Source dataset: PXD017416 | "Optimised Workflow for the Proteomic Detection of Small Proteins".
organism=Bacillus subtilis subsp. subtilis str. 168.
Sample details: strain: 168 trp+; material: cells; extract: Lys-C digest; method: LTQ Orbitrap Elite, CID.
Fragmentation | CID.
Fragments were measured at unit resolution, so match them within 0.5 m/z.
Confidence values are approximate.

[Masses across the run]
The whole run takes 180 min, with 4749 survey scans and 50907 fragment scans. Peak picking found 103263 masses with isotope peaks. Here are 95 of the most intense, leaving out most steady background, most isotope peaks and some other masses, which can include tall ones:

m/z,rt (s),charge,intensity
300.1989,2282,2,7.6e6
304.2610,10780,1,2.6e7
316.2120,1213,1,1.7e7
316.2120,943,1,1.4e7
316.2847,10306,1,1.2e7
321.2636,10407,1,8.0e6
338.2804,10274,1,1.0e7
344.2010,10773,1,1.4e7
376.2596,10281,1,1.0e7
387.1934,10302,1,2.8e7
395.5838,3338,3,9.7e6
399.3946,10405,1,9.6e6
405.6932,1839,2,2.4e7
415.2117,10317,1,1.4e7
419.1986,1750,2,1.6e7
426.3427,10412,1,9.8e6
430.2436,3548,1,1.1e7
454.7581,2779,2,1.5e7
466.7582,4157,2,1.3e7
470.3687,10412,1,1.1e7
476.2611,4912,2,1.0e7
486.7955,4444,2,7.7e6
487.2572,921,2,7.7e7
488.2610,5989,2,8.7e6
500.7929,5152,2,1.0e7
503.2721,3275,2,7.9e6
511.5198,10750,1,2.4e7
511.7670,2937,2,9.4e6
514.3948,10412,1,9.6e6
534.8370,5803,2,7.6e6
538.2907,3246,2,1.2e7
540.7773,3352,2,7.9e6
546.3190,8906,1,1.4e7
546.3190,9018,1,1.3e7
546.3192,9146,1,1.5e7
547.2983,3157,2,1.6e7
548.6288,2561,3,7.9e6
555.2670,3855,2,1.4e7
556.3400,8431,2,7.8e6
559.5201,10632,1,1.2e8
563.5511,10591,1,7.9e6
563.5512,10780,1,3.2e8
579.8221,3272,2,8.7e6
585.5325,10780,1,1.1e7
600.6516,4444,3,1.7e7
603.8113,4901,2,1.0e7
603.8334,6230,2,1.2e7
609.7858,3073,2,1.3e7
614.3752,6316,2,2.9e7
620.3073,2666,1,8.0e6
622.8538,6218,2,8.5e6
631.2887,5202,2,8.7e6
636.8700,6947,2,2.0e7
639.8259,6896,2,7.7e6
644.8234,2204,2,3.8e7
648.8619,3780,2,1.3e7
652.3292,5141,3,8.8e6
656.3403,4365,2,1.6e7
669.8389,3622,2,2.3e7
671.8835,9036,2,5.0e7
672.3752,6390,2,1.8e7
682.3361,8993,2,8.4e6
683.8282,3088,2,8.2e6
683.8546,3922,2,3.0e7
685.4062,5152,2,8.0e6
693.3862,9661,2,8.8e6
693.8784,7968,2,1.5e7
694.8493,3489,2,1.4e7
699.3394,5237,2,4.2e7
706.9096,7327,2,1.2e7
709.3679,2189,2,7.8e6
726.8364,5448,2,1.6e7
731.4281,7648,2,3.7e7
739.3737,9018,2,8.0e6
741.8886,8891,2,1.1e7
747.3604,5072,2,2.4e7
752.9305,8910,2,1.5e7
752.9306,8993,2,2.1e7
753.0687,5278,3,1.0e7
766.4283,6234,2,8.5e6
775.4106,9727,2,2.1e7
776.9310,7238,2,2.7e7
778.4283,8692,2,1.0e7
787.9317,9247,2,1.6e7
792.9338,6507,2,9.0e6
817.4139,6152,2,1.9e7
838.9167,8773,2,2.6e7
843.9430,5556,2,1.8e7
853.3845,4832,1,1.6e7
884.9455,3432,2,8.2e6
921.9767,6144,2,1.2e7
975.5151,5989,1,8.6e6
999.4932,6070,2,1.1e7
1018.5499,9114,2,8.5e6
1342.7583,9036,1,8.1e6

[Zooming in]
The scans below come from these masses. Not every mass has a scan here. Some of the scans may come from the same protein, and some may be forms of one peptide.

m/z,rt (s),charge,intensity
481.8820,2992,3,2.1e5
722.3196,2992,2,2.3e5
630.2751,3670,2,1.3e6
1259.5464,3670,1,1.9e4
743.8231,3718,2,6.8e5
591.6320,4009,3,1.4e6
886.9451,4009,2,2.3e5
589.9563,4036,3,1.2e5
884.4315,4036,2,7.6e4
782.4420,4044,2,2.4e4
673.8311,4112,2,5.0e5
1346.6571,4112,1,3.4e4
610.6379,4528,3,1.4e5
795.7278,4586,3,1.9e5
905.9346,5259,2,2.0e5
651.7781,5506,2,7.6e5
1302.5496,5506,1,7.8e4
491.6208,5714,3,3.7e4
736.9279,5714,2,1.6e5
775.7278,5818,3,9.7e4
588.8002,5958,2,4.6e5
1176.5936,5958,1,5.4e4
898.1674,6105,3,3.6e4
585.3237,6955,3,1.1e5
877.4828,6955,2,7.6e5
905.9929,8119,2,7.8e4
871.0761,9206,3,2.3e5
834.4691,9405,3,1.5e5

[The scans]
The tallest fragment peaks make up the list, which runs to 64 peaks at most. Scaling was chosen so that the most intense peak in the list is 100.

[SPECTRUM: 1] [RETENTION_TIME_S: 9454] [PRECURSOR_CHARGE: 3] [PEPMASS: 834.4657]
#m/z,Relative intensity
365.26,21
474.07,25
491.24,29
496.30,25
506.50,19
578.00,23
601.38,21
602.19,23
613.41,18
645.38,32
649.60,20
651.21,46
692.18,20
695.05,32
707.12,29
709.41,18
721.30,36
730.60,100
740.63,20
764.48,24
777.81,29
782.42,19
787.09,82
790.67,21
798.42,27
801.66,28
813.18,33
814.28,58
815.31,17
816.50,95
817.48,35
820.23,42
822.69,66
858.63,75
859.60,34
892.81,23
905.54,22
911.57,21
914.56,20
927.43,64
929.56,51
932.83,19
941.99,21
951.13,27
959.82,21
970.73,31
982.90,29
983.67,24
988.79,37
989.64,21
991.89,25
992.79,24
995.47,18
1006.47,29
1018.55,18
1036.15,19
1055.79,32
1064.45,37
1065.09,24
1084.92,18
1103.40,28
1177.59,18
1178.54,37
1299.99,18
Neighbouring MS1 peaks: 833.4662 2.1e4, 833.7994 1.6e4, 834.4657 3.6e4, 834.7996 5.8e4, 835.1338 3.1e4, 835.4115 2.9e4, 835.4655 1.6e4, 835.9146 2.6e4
Assigned peaks:
- y5, 601.38
- y7 +TV, 801.66
- y8 +G, 858.63
- y9 +A, 929.56
- y18(2+), 927.43
- y19(2+) +S, 970.73
- y20(2+) +A, 1006.47
- b4, 491.24
- b12(2+), 613.41
- b13(2+) +Y, 695.05
- b14(2+) +A, 730.60
- b15(2+) +L, 787.09
- b16(2+) +A, 822.69
- b19(2+) +GTV, 951.13
- b21(2+) +NI, 1064.45
- b23(2+) +NL, 1178.54
- y9-H2O, 911.57
- b10 or b21-H2O(2+), 1055.79
- y8 13C, 859.60
Top candidate: (+43.01)-GNYLASPPLVVAYALAGTVNINLK (35%)
From: Aconitate hydratase A (citB, P09339), if the peptide is right

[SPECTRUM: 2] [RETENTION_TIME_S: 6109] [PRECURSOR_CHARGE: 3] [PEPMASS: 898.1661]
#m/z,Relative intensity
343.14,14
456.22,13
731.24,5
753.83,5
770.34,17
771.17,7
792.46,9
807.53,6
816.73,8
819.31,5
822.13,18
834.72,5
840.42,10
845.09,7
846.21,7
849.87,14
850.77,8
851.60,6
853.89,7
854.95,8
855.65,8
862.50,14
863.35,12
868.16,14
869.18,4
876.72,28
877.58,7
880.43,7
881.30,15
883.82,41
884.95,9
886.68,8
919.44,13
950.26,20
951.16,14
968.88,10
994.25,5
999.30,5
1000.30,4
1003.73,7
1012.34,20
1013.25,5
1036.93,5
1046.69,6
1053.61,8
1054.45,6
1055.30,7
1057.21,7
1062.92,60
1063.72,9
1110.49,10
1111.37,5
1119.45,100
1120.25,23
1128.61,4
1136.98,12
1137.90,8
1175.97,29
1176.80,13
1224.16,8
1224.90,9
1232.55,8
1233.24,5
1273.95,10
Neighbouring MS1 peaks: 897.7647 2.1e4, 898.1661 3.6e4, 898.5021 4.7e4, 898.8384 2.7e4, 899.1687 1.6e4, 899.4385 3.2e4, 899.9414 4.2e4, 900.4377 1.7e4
Assigned peaks:
- y7, 862.50
- y17(2+), 968.88
- y18(2+) +S, 1012.34
- y19(2+) +T, 1062.92
- y21(2+) +LI, 1175.97
- y22(2+) +L, 1232.55
- b3 +NDL, 343.14
- b22(2+), 1224.16
- b22(3+), 816.73
- b23(2+) +V, 1273.95
- y19-H2O(2+), 1053.61
- y4 or b4, 456.22
- y8 or y16(2+), 919.44
- y20(2+) or b20(2+), 1119.45
Top candidate: NDLLITSVLSGNRNFEGRIHPLVK (99%)
From: Aconitate hydratase A (citB, P09339)

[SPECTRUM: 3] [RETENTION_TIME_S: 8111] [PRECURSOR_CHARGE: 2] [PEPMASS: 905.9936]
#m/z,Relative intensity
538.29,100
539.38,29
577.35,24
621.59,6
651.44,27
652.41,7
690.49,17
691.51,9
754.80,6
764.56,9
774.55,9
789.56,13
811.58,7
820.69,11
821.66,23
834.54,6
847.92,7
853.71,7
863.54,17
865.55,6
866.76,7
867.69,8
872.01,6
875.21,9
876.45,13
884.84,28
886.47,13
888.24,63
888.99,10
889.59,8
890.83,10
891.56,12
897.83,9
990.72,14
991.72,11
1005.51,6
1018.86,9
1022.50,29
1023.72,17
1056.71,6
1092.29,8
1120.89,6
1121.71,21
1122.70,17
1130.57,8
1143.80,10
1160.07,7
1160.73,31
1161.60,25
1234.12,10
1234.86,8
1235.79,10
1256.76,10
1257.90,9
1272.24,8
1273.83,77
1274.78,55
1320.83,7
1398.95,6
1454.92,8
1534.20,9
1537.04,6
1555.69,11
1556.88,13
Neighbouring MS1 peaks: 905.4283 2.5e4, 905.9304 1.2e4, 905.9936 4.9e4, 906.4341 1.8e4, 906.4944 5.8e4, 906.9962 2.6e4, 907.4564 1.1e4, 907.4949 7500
Assigned peaks:
- y4, 538.29
- y5 +L, 651.44
- y6 +L, 764.56
- y7 +G, 821.66
- y9 +NS, 1022.50
- y10 +V, 1121.71
- y11 +L, 1234.86
- y13 +GY, 1454.92
- b5, 577.35
- b6 +L, 690.49
- b7 +V, 789.56
- b9 +NS, 990.72
- b11 +GL, 1160.73
- b12 +L, 1273.83
- y8-NH3, 891.56
- y9-NH3, 1005.51
- b8-NH3, 886.47
- b11-NH3, 1143.80
- b12-NH3, 1256.76
- y4 13C, 539.38
- y5 13C, 652.41
- b6 13C, 691.51
- b9 13C, 991.72
- y10 13C, 1122.70
- b11 13C, 1161.60
- b12-NH3 13C, 1257.90
- b12 13C, 1274.78
Top candidate: (+57.02)-VVTGYLVNSGLLPYMK (75%)
From: Aconitate hydratase A (citB, P09339), if the peptide is right

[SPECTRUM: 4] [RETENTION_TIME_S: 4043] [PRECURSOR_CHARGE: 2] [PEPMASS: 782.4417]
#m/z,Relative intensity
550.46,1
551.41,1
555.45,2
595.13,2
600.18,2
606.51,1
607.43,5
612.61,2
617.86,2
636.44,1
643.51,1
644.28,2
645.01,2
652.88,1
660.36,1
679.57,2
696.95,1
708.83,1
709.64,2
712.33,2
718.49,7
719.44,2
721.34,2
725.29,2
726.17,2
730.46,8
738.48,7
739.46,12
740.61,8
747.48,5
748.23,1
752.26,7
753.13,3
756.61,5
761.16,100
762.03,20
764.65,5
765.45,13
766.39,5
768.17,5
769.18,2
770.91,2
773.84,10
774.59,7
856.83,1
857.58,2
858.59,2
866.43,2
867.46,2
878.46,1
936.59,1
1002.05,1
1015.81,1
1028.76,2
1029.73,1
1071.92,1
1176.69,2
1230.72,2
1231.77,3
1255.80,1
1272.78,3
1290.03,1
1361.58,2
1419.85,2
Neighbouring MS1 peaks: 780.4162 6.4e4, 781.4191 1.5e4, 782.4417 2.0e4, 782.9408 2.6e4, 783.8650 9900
Assigned peaks:
- y8, 756.61
- y9 +T, 857.58
- y8-H2O, 738.48
- y8-NH3, 739.46
Top candidate: YKEDK(+43.01)TGLVVLAGK (20%) / (+43.01)-YKEDKTGLVVLAGK (10%)
From: Aconitate hydratase A (citB, P09339), if the peptide is right

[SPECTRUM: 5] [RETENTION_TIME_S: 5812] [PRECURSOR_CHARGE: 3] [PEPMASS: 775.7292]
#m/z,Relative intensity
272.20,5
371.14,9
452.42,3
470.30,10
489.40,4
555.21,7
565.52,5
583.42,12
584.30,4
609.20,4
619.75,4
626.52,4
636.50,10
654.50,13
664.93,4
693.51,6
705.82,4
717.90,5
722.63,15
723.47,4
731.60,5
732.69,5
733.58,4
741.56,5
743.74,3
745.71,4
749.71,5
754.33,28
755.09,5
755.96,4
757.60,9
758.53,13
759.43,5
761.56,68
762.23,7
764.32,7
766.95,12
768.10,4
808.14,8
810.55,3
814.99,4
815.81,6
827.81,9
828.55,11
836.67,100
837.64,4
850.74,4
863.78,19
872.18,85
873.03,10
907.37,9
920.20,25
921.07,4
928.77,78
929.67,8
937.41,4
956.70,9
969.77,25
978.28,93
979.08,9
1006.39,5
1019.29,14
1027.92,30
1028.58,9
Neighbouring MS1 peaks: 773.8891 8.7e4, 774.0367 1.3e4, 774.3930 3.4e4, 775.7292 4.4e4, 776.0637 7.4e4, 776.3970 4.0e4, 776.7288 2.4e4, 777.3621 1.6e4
Assigned peaks:
- y12(2+), 664.93
- y13(2+) +D, 722.63
- y14(2+) +K(+43.01), 808.14
- y15(2+) +G, 836.67
- y16(2+) +A, 872.18
- y17(2+) +L, 928.77
- y18(2+) +V, 978.28
- y19(2+) +V, 1027.92
- b4, 371.14
- b5 +V, 470.30
- b7 +LA, 654.50
- b19(2+), 1019.29
- b7-H2O, 636.50
- b8-H2O, 693.51
- b6 or y11(2+), 583.42
Top candidate: TGLVVLAGK(+43.01)DYGMGSSRDWAAK (85%)
From: Aconitate hydratase A (citB, P09339)

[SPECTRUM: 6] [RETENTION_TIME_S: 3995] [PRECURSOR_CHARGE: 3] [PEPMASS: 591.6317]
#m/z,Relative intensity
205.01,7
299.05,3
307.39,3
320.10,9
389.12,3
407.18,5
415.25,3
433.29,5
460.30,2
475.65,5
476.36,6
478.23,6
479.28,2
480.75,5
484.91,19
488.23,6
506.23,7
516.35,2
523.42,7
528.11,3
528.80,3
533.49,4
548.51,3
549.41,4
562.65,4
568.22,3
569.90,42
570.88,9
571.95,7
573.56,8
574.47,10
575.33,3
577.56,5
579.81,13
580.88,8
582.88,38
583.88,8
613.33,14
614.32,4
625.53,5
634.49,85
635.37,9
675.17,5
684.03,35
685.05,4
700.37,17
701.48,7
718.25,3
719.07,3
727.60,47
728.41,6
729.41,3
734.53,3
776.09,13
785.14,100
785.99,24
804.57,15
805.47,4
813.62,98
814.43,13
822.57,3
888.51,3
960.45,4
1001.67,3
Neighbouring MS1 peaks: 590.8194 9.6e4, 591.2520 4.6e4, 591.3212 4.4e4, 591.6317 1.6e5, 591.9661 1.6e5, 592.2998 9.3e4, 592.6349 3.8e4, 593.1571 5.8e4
Assigned peaks:
- y6, 516.35
- y7 +P, 613.33
- y8 +S, 700.37
- y13(2+), 634.49
- y14(2+) +V, 684.03
- y15(2+) +S, 727.60
- y16(2+) +D, 785.14
- y17(2+) +G, 813.62
- b2 +FG, 205.01
- b3 +D, 320.10
- b5 +SV, 506.23
- b9, 960.45
- b9(2+), 480.75
- y17-H2O(2+), 804.57
- b4-H2O, 389.12
- b5-H2O, 488.23
- a5, 478.23
- y7 13C, 614.32
- y8 13C, 701.48
Top candidate: FGDSVTTDHISPAGAIGK (99%)
From: Aconitate hydratase A (citB, P09339)

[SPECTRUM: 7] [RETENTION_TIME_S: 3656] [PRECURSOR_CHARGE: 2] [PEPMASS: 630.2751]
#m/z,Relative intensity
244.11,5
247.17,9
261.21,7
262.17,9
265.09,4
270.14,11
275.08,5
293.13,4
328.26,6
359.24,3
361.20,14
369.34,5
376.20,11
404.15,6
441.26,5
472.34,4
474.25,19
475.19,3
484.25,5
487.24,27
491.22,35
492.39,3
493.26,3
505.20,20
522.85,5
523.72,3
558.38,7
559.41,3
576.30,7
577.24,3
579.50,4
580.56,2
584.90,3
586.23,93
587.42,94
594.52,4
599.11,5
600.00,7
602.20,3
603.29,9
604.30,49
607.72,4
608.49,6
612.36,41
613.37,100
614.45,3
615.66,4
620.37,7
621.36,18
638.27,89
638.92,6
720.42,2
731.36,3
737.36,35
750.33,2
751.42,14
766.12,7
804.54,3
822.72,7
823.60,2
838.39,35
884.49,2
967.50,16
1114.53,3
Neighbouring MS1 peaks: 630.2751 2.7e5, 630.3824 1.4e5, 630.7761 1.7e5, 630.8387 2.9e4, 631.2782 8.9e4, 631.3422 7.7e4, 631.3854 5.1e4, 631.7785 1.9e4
Assigned peaks:
- y2 +NK, 261.21
- y3 +D, 376.20
- y4 +D, 491.22
- y5 +F, 638.27
- y6 +V, 737.36
- y7 +T, 838.39
- y8 +E, 967.50
- y8(2+), 484.25
- b2 +EY, 293.13
- b7, 884.49
- y2-NH3, 244.11
- y3-NH3, 359.24
- y4-NH3, 474.25
- y5-H2O, 620.37
- y6-NH3, 720.42
- b2-H2O, 275.08
- b3-H2O, 404.15
- b4-H2O, 505.20
- b5-H2O, 604.30
- b6-H2O, 751.42
- a2, 265.09
- prec-H2O(2+), 621.36
- y4-NH3 13C, 475.19
- y4 13C, 492.39
Top candidate: EYETVFDDNK (99%)
From: Aconitate hydratase A (citB, P09339)

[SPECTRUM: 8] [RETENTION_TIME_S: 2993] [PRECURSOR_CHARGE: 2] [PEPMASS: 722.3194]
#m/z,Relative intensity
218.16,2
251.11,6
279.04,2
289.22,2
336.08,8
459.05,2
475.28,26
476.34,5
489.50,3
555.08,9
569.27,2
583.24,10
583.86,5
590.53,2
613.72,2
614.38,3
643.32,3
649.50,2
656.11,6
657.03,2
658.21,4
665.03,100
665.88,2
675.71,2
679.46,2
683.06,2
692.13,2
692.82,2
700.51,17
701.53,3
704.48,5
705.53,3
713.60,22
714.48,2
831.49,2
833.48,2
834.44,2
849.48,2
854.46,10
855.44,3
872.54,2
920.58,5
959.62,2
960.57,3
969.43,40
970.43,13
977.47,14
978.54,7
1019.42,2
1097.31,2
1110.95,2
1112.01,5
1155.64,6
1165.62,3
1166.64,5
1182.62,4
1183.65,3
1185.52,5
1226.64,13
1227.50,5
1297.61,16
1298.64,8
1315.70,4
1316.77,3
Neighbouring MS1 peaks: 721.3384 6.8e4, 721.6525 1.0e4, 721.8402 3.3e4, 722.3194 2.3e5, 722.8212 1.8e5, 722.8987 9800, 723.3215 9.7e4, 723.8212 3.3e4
Assigned peaks:
- y3 +AAK, 289.22
- y4 +W, 475.28
- y7 +SRD, 833.48
- y8 +S, 920.58
- y9 +G, 977.47
- y9(2+), 489.50
- y10(2+) +M, 555.08
- y11 +G, 1165.62
- y12(2+) +Y, 665.03
- b2 +DY, 279.04
- b3 +G, 336.08
- b8, 854.46
- b9 +D, 969.43
- b10 +W, 1155.64
- b11 +A, 1226.64
- b12 +A, 1297.61
- y9-NH3, 960.57
- a2, 251.11
- y11(2+) or a6, 583.24
- prec-H2O(2+), 713.60
- y4 13C, 476.34
- b8 13C, 855.44
- b9 13C, 970.43
- y9 13C, 978.54
- b11 13C, 1227.50
- b12 13C, 1298.64
Top candidate: DYGMGSSRDWAAK (99%)
From: Aconitate hydratase A (citB, P09339)

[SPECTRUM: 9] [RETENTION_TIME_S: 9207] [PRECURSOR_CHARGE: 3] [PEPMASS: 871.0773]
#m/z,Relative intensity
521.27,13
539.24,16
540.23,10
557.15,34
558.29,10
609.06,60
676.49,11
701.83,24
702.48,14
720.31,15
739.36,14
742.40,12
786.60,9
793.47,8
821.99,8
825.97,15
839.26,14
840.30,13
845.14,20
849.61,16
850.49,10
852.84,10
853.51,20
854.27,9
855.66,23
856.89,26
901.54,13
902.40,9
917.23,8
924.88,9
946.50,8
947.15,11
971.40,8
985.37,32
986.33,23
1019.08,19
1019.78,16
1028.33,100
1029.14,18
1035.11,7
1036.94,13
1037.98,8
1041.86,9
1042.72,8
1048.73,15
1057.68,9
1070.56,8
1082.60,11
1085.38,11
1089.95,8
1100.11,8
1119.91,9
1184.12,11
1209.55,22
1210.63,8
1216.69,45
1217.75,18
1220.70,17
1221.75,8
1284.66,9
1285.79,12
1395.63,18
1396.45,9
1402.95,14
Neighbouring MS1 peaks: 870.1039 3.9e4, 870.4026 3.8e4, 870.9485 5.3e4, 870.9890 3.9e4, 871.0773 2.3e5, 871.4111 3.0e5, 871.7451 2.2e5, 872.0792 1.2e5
Assigned peaks:
- y7, 786.60
- y8 +D, 901.54
- y11 +PSM, 1216.69
- y11(2+), 609.06
- y12(2+) +W, 701.83
- y16(2+), 946.50
- y17(2+) +Y, 1028.33
- b5, 557.15
- b6 +Y, 720.31
- b10, 1209.55
- b11 +W, 1395.63
- b5-H2O, 539.24
- b18-H2O(2+), 1082.60
- b5 13C, 558.29
- y8 13C, 902.40
- b10 13C, 1210.63
- y11 13C, 1217.75
- b11 13C, 1396.45
Top candidate: (+43.01)-DGQNVYFNDIWPSMDEINALVK (30%)
From: Aconitate hydratase A (citB, P09339), if the peptide is right

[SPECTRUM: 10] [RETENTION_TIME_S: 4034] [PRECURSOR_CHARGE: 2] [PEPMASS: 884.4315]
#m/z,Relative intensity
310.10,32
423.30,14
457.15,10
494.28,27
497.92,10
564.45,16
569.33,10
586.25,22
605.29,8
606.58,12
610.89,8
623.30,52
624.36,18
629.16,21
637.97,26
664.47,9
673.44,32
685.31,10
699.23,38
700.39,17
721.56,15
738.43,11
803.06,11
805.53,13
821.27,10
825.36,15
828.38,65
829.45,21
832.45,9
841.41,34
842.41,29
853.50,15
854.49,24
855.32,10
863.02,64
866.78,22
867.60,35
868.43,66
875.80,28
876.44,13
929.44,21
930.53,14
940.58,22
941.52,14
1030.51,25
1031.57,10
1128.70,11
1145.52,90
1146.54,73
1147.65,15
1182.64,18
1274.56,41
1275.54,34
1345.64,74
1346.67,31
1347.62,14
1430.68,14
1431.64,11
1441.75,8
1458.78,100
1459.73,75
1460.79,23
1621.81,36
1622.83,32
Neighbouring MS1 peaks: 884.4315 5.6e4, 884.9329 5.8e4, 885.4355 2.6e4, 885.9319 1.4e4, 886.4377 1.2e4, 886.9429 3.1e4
Assigned peaks:
- y2 +YK, 310.10
- y3 +L, 423.30
- y4 +A, 494.28
- y5 +E, 623.30
- y6 +D, 738.43
- y8 +TT, 940.58
- y10 +IE, 1182.64
- b3 +RWN, 457.15
- b4 +E, 586.25
- b5 +I, 699.23
- b6 +E, 828.38
- b7 +T, 929.44
- b8 +T, 1030.51
- b9 +D, 1145.52
- b10 +E, 1274.56
- b10(2+), 637.97
- b11 +A, 1345.64
- b11(2+), 673.44
- b12 +L, 1458.78
- b13 +Y, 1621.81
- y5-H2O, 605.29
- b4-NH3, 569.33
- b12-NH3, 1441.75
- a12, 1430.68
- y5 13C, 624.36
- b5 13C, 700.39
- b6 13C, 829.45
- b7 13C, 930.53
- y8 13C, 941.52
- b8 13C, 1031.57
- b9 13C, 1146.54
- b10 13C, 1275.54
- b11 13C, 1346.67
- b12 13C, 1459.73
- b13 13C, 1622.83
Top candidate: RWNEIETTDEALYK (99%)
From: Aconitate hydratase A (citB, P09339)

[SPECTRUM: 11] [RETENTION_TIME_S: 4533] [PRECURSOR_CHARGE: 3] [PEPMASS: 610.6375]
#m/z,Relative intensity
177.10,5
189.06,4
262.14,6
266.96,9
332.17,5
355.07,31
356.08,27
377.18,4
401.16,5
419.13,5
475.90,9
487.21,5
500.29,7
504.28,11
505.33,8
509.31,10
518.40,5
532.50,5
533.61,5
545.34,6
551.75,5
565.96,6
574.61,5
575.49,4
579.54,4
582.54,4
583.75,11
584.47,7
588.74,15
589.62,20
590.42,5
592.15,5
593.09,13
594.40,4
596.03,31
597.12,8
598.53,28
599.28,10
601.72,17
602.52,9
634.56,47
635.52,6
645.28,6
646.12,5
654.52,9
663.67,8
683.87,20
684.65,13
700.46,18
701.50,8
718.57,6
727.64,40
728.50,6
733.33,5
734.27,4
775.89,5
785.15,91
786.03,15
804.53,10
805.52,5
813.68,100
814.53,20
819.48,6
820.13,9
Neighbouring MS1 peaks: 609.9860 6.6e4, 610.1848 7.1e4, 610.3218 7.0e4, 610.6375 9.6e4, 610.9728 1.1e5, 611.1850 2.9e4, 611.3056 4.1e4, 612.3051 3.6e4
Against scan 6, this peptide measures about 57.02 Da heavier. The peaks in common include scan 6's y8, y13(2+), y14(2+), y15(2+) and y16(2+). Moved by the same mass, divided by the ion's charge: scan 6's b2 to 262.14, b3 to 377.18, b9(2+) to 509.31.
Assigned peaks:
- y8, 700.46
- y10(2+) +HI, 475.90
- y12(2+) +TD, 583.75
- y13(2+) +T, 634.56
- y14(2+) +V, 683.87
- y15(2+) +S, 727.64
- y16(2+) +D, 785.15
- b2 +(+57.02)-FG, 262.14
- b3 +D, 377.18
- b9(2+), 509.31
- b10(2+) +I, 565.96
- y17-H2O(2+), 804.53
- a1, 177.10
- y8 13C, 701.50
Top candidate: (+57.02)-FGDSVTTDHISPAGAIGK (55%)
From: Aconitate hydratase A (citB, P09339), if the peptide is right

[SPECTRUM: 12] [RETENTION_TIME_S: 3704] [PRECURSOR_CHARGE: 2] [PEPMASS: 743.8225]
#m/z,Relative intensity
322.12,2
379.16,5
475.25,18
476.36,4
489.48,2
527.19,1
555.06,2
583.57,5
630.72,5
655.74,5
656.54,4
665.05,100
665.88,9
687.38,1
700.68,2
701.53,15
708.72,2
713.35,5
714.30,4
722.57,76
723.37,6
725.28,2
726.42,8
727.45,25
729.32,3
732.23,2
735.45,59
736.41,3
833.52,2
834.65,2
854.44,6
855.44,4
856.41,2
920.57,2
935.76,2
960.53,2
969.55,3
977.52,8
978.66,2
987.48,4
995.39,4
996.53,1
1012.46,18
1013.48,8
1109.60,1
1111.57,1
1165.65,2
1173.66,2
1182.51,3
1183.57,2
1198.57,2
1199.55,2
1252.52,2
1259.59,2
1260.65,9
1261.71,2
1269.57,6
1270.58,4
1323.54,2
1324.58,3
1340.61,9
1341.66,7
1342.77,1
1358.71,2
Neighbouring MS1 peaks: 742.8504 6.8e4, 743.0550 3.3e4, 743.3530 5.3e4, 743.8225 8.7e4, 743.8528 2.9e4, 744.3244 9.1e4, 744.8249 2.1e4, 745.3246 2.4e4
Compared with scan 8, this peptide measures about 43.01 Da heavier. Recurring here: that scan's y4, y7, y9, y9(2+), y10(2+) and y12(2+). Moved by the same mass: that scan's b2 to 322.12, b3 to 379.16, b9 to 1012.46, b10 to 1198.57, b11 to 1269.57.
Assigned peaks:
- y4, 475.25
- y7 +SRD, 833.52
- y9 +GS, 977.52
- y9(2+), 489.48
- y10(2+) +M, 555.06
- y11(2+) +G, 583.57
- y12(2+) +Y, 665.05
- b2 +(+43.01)-DY, 322.12
- b3 +G, 379.16
- b9, 1012.46
- b10 +W, 1198.57
- b11 +A, 1269.57
- b12 +A, 1340.61
- y6-NH3, 729.32
- y9-NH3, 960.53
- b9-NH3, 995.39
- b11-NH3, 1252.52
- b12-NH3, 1323.54
- a7, 713.35
- y4 13C, 476.36
- y9 13C, 978.66
- b9-NH3 13C, 996.53
- b9 13C, 1013.48
- b10 13C, 1199.55
- b11 13C, 1270.58
- b12 13C, 1341.66
Top candidate: (+43.01)-DYGMGSSRDWAAK (85%)
From: Aconitate hydratase A (citB, P09339)

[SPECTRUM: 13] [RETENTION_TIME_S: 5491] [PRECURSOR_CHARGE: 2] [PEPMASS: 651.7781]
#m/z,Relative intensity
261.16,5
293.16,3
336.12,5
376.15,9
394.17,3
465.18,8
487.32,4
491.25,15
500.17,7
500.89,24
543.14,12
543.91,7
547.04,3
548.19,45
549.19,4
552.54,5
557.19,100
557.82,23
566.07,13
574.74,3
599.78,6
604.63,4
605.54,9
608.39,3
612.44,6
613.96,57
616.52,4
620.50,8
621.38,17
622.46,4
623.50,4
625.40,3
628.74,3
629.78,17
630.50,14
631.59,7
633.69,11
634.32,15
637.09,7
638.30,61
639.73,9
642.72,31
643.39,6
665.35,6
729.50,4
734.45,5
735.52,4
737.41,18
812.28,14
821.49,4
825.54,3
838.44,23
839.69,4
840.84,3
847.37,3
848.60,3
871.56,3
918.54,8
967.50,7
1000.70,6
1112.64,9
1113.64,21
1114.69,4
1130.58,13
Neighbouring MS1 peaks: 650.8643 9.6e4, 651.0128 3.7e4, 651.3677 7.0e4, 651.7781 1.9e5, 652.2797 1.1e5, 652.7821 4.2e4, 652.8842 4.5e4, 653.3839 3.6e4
Against scan 7, this peptide measures about 43.01 Da heavier. Shared peaks include scan 7's y2, y3, y4, y5, y6, y7 and y8. Shifted by that mass: that scan's b2 to 336.12.
Assigned peaks:
- y2 +NK, 261.16
- y3 +D, 376.15
- y4 +D, 491.25
- y5 +F, 638.30
- y6 +V, 737.41
- y7 +T, 838.44
- y8 +E, 967.50
- y9 +Y, 1130.58
- b2 +(+43.01)-EY, 336.12
- b3 +E, 465.18
- b5 +TV, 665.35
- b6 +F, 812.28
- y7-NH3, 821.49
- b4-H2O, 548.19
- y9(2+) or b4, 566.07
- prec-H2O(2+), 642.72
Top candidate: (+43.01)-EYETVFDDNK (90%)
From: Aconitate hydratase A (citB, P09339)

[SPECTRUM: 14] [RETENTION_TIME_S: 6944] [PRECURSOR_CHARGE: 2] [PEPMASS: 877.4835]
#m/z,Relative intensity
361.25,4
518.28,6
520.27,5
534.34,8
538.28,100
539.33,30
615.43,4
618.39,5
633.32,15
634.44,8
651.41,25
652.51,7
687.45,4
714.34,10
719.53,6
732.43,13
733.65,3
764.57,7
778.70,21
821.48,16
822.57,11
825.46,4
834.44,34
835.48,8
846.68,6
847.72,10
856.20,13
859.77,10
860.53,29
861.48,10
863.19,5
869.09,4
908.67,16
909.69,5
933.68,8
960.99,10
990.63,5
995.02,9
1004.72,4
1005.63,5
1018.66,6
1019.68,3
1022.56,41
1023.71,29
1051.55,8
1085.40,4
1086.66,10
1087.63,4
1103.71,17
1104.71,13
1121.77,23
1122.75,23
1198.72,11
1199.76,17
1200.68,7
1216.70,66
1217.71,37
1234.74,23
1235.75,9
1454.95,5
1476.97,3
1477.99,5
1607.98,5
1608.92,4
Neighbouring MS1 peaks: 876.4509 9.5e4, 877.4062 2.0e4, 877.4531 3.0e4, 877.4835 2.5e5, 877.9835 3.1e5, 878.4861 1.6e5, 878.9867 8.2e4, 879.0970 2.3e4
Assigned peaks:
- y4, 538.28
- y5 +L, 651.41
- y6 +L, 764.57
- y7 +G, 821.48
- y8 +S, 908.67
- y9 +N, 1022.56
- y10 +V, 1121.77
- y11 +L, 1234.74
- y14(2+) +TGY, 778.70
- b7, 732.43
- b8 +N, 846.68
- b9 +S, 933.68
- b10 +G, 990.63
- b11 +L, 1103.71
- b12 +L, 1216.70
- b14 +PY, 1476.97
- b15 +M, 1607.98
- y9-NH3, 1005.63
- b6-H2O, 615.43
- b7-H2O, 714.34
- b11-NH3, 1086.66
- b12-H2O, 1198.72
- b12-NH3, 1199.76
- b6 or y5-H2O, 633.32
- y4 13C, 539.33
- y5 13C, 652.51
- y8 13C, 909.69
- y9 13C, 1023.71
- b11-NH3 13C, 1087.63
- b11 13C, 1104.71
- b12-NH3 13C, 1200.68
- b12 13C, 1217.71
- y11 13C, 1235.75
- b15 13C, 1608.92
Top candidate: VVTGYLVNSGLLPYMK (99%)
From: Aconitate hydratase A (citB, P09339)

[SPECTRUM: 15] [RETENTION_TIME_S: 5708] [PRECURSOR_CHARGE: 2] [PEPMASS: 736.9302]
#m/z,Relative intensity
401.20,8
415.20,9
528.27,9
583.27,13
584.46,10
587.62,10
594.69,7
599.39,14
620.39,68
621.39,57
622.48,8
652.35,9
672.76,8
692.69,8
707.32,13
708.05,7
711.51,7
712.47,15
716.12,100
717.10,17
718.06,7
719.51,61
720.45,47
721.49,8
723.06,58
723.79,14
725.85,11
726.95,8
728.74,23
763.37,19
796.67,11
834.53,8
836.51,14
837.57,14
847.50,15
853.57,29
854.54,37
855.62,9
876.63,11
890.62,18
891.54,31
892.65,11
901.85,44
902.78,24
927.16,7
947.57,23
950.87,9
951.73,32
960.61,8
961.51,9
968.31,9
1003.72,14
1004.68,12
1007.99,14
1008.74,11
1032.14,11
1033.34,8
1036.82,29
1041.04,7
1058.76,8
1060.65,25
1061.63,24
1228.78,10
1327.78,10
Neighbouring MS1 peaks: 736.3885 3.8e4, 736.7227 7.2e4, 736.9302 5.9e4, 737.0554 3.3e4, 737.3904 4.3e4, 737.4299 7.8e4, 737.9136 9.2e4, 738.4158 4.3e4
Assigned peaks:
- y5, 620.39
- y6 +V, 719.51
- y7 +K(+43.01), 890.62
- y8 +L, 1003.72
- y9 +G, 1060.65
- y10(2+) +L, 587.62
- b6, 583.27
- b8 +K(+43.01)V, 853.57
- b8-NH3, 836.51
Top candidate: AVELGLK(+43.01)VPNYVK (90%)
From: Aconitate hydratase A (citB, P09339)

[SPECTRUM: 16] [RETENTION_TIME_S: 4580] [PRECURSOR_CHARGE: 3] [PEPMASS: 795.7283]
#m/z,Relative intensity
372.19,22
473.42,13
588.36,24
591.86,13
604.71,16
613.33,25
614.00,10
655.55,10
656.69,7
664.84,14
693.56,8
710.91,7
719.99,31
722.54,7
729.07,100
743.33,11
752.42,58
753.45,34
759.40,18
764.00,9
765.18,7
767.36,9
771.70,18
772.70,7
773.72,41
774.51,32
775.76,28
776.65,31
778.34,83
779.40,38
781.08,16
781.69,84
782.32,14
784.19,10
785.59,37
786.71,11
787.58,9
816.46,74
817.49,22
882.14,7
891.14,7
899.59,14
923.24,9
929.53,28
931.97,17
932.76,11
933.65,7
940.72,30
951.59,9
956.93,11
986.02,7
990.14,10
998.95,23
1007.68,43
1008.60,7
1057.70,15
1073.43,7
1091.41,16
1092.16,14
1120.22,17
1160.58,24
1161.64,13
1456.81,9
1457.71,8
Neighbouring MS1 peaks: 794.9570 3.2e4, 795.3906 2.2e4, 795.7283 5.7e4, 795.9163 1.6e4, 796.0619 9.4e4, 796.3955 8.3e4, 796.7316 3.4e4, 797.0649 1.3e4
Assigned peaks:
- y4, 372.19
- y5 +T, 473.42
- y6 +D, 588.36
- y7 +K(+43.01), 759.40
- y8 +G, 816.46
- y9 +I, 929.53
- y11 +GA, 1057.70
- y13(2+) +PA, 613.33
- y16(2+) +HIS, 781.69
- y19(2+) +TTD, 940.72
- y20(2+) +V, 990.14
- b10, 1073.43
- b11 +S, 1160.58
- b13(2+) +PA, 664.84
- b14(2+) +G, 693.56
- b15 +A, 1456.81
- b15(2+), 729.07
- b16(2+) +I, 785.59
- b18(2+) +GK(+43.01), 899.59
- b19(2+) +D, 956.93
- b20(2+) +T, 1007.68
- b23(2+) +PAG, 1120.22
- b15-H2O(2+), 719.99
- b16-H2O(2+), 776.65
- y22(2+) or b22(2+), 1091.41
- y8 13C, 817.49
- b11 13C, 1161.64
- b15 13C, 1457.71
Top candidate: FGDSVTTDHISPAGAIGK(+43.01)DTPAGK (90%)
From: Aconitate hydratase A (citB, P09339)

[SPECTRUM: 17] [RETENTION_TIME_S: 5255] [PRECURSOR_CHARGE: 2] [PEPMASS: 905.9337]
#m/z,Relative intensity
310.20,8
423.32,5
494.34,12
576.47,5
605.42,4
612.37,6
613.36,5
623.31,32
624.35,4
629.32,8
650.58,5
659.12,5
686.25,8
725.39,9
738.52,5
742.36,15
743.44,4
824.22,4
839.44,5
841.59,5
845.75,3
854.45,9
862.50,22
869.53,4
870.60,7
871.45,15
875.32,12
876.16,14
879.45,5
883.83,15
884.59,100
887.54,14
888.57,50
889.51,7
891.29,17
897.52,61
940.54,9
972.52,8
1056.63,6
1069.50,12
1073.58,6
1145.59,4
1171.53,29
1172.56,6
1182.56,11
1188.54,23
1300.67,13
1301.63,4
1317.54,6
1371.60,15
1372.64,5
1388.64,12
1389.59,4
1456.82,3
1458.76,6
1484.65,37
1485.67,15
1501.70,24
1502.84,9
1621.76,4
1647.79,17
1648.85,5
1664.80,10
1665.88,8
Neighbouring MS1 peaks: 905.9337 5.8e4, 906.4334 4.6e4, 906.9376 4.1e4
Relative to scan 10, the neutral mass is about 43.00 Da heavier. The peaks in common include that scan's y2, y3, y4, y5, y6, y8 and y10. Moved by the same mass: that scan's b4 to 629.32, b5 to 742.36, b6 to 871.45, b7 to 972.52, b8 to 1073.58.
Assigned peaks:
- y2 +YK, 310.20
- y3 +L, 423.32
- y4 +A, 494.34
- y5 +E, 623.31
- y6 +D, 738.52
- y7 +T, 839.44
- y8 +T, 940.54
- y9 +E, 1069.50
- y10 +I, 1182.56
- b4, 629.32
- b5 +I, 742.36
- b6 +E, 871.45
- b7 +T, 972.52
- b8 +T, 1073.58
- b9 +D, 1188.54
- b10 +E, 1317.54
- b11 +A, 1388.64
- b12 +L, 1501.70
- b13 +Y, 1664.80
- y5-H2O, 605.42
- b4-NH3, 612.37
- b5-NH3, 725.39
- b6-NH3, 854.45
- b8-NH3, 1056.63
- b9-NH3, 1171.53
- b10-NH3, 1300.67
- b11-NH3, 1371.60
- b12-NH3, 1484.65
- b13-NH3, 1647.79
- y5 13C, 624.35
- b5 13C, 743.44
- b9-NH3 13C, 1172.56
- b10-NH3 13C, 1301.63
- b11-NH3 13C, 1372.64
- b11 13C, 1389.59
- b12-NH3 13C, 1485.67
- b12 13C, 1502.84
- b13-NH3 13C, 1648.85
- b13 13C, 1665.88
Top candidate: (+43.01)-RWNEIETTDEALYK (75%)
From: Aconitate hydratase A (citB, P09339), if the peptide is right

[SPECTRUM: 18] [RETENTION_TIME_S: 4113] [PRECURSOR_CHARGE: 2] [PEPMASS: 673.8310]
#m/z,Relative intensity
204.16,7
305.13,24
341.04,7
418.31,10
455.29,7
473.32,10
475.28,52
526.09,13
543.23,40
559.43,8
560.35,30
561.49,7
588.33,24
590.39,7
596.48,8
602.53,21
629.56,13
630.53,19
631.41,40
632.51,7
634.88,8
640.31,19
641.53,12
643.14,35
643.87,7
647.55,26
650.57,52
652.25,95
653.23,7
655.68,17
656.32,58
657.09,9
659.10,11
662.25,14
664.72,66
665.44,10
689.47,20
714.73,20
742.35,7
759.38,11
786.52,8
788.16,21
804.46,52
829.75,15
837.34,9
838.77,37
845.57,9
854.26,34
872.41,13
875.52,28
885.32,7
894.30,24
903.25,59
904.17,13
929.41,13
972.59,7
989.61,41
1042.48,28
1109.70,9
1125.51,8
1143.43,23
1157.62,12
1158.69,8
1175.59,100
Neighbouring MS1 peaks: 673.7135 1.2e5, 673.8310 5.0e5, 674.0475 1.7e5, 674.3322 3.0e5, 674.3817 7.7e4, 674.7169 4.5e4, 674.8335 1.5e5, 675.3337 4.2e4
Assigned peaks:
- y2 +GK, 204.16
- y3 +T, 305.13
- y4 +L, 418.31
- y5 +G, 475.28
- y6 +L, 588.33
- y7 +T, 689.47
- y8 +D, 804.46
- y9 +A, 875.52
- y10 +N, 989.61
- y12 +GE, 1175.59
- b5, 543.23
- b7 +DT, 759.38
- b8 +L, 872.41
- b9 +G, 929.41
- b10 +L, 1042.48
- b11 +T, 1143.43
- y8-H2O, 786.52
- y10-NH3, 972.59
- y12-H2O, 1157.62
- b3-NH3, 341.04
- b4-NH3, 455.29
- b6-H2O, 640.31
- b7-NH3, 742.35
- b11-H2O, 1125.51
- prec-H2O(2+), 664.72
- y12-H2O 13C, 1158.69
Top candidate: (+43.01)-QGENADTLGLTGK (85%)
From: Aconitate hydratase A (citB, P09339)

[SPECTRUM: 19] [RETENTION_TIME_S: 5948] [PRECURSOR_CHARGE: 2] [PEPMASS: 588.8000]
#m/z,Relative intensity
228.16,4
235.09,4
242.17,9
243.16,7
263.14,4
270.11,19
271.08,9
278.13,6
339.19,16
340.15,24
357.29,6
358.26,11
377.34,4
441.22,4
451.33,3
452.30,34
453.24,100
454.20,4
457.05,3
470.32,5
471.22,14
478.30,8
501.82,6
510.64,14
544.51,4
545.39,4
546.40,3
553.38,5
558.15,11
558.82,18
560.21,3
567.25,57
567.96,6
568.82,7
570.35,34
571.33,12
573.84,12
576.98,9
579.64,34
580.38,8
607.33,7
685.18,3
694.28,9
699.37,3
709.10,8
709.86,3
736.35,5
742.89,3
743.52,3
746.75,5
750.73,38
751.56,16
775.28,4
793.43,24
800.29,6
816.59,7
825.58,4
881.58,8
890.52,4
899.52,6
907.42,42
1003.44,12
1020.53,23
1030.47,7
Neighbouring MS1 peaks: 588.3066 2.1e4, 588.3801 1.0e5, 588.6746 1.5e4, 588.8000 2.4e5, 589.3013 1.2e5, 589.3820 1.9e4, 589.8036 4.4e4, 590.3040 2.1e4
Assigned peaks:
- y2 +MK, 278.13
- y3 +V, 377.34
- y4 +T, 478.30
- y5 +E, 607.33
- y6 +E, 736.35
- y7 +G, 793.43
- y8 +N, 907.42
- y9 +L, 1020.53
- y9(2+), 510.64
- b2 +(+43.01)-LL, 270.11
- b4 +NG, 441.22
- b5 +E, 570.35
- b6 +E, 699.37
- b7 +T, 800.29
- b8 +V, 899.52
- b9 +M, 1030.47
- y9-NH3, 1003.44
- b5-NH3, 553.38
- a2, 242.17
- prec-H2O(2+), 579.64
- b5 13C, 571.33
Top candidate: (+43.01)-LLNGEETVMK (85%)
From: Aconitate hydratase A (citB, P09339)

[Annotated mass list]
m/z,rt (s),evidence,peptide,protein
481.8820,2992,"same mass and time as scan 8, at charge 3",DYGMGSSRDWAAK,citB
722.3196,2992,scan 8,DYGMGSSRDWAAK,citB
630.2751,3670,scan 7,EYETVFDDNK,citB
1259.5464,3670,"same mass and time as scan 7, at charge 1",EYETVFDDNK,citB
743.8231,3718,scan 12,(+43.01)-DYGMGSSRDWAAK,citB
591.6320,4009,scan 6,FGDSVTTDHISPAGAIGK,citB
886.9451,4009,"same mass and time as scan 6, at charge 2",FGDSVTTDHISPAGAIGK,citB
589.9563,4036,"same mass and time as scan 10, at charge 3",RWNEIETTDEALYK,citB
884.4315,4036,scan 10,RWNEIETTDEALYK,citB
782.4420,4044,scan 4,YKEDK(+43.01)TGLVVLAGK (only a guess),"citB, if the peptide is right"
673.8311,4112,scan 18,(+43.01)-QGENADTLGLTGK,citB
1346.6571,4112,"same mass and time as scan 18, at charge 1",(+43.01)-QGENADTLGLTGK,citB
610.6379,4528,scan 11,(+57.02)-FGDSVTTDHISPAGAIGK (uncertain),"citB, if the peptide is right"
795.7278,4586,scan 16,FGDSVTTDHISPAGAIGK(+43.01)DTPAGK,citB
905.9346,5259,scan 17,(+43.01)-RWNEIETTDEALYK (uncertain),"citB, if the peptide is right"
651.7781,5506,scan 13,(+43.01)-EYETVFDDNK,citB
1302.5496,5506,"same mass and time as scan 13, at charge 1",(+43.01)-EYETVFDDNK,citB
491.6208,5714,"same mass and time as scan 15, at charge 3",AVELGLK(+43.01)VPNYVK,citB
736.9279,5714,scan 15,AVELGLK(+43.01)VPNYVK,citB
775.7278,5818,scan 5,TGLVVLAGK(+43.01)DYGMGSSRDWAAK,citB
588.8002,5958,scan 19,(+43.01)-LLNGEETVMK,citB
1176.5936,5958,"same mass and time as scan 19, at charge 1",(+43.01)-LLNGEETVMK,citB
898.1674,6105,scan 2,NDLLITSVLSGNRNFEGRIHPLVK,citB
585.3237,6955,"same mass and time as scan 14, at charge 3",VVTGYLVNSGLLPYMK,citB
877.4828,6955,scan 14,VVTGYLVNSGLLPYMK,citB
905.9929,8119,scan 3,(+57.02)-VVTGYLVNSGLLPYMK (uncertain),"citB, if the peptide is right"
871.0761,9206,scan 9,(+43.01)-DGQNVYFNDIWPSMDEINALVK (only a guess),"citB, if the peptide is right"
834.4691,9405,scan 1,(+43.01)-GNYLASPPLVVAYALAGTVNINLK (only a guess),"citB, if the peptide is right"

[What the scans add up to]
- Scans 2, 5, 6, 7, 8, 10, 12, 13, 14, 15, 16, 18 and 19: 11 peptides of Aconitate hydratase A (citB, P09339). These scans cover residues 429-438, 469-481, 490-505, 537-560, 625-648, 684-707, 778-799 and 834-846 of its 909 residues. Scans 1, 3, 4, 9, 11 and 17 may belong here too.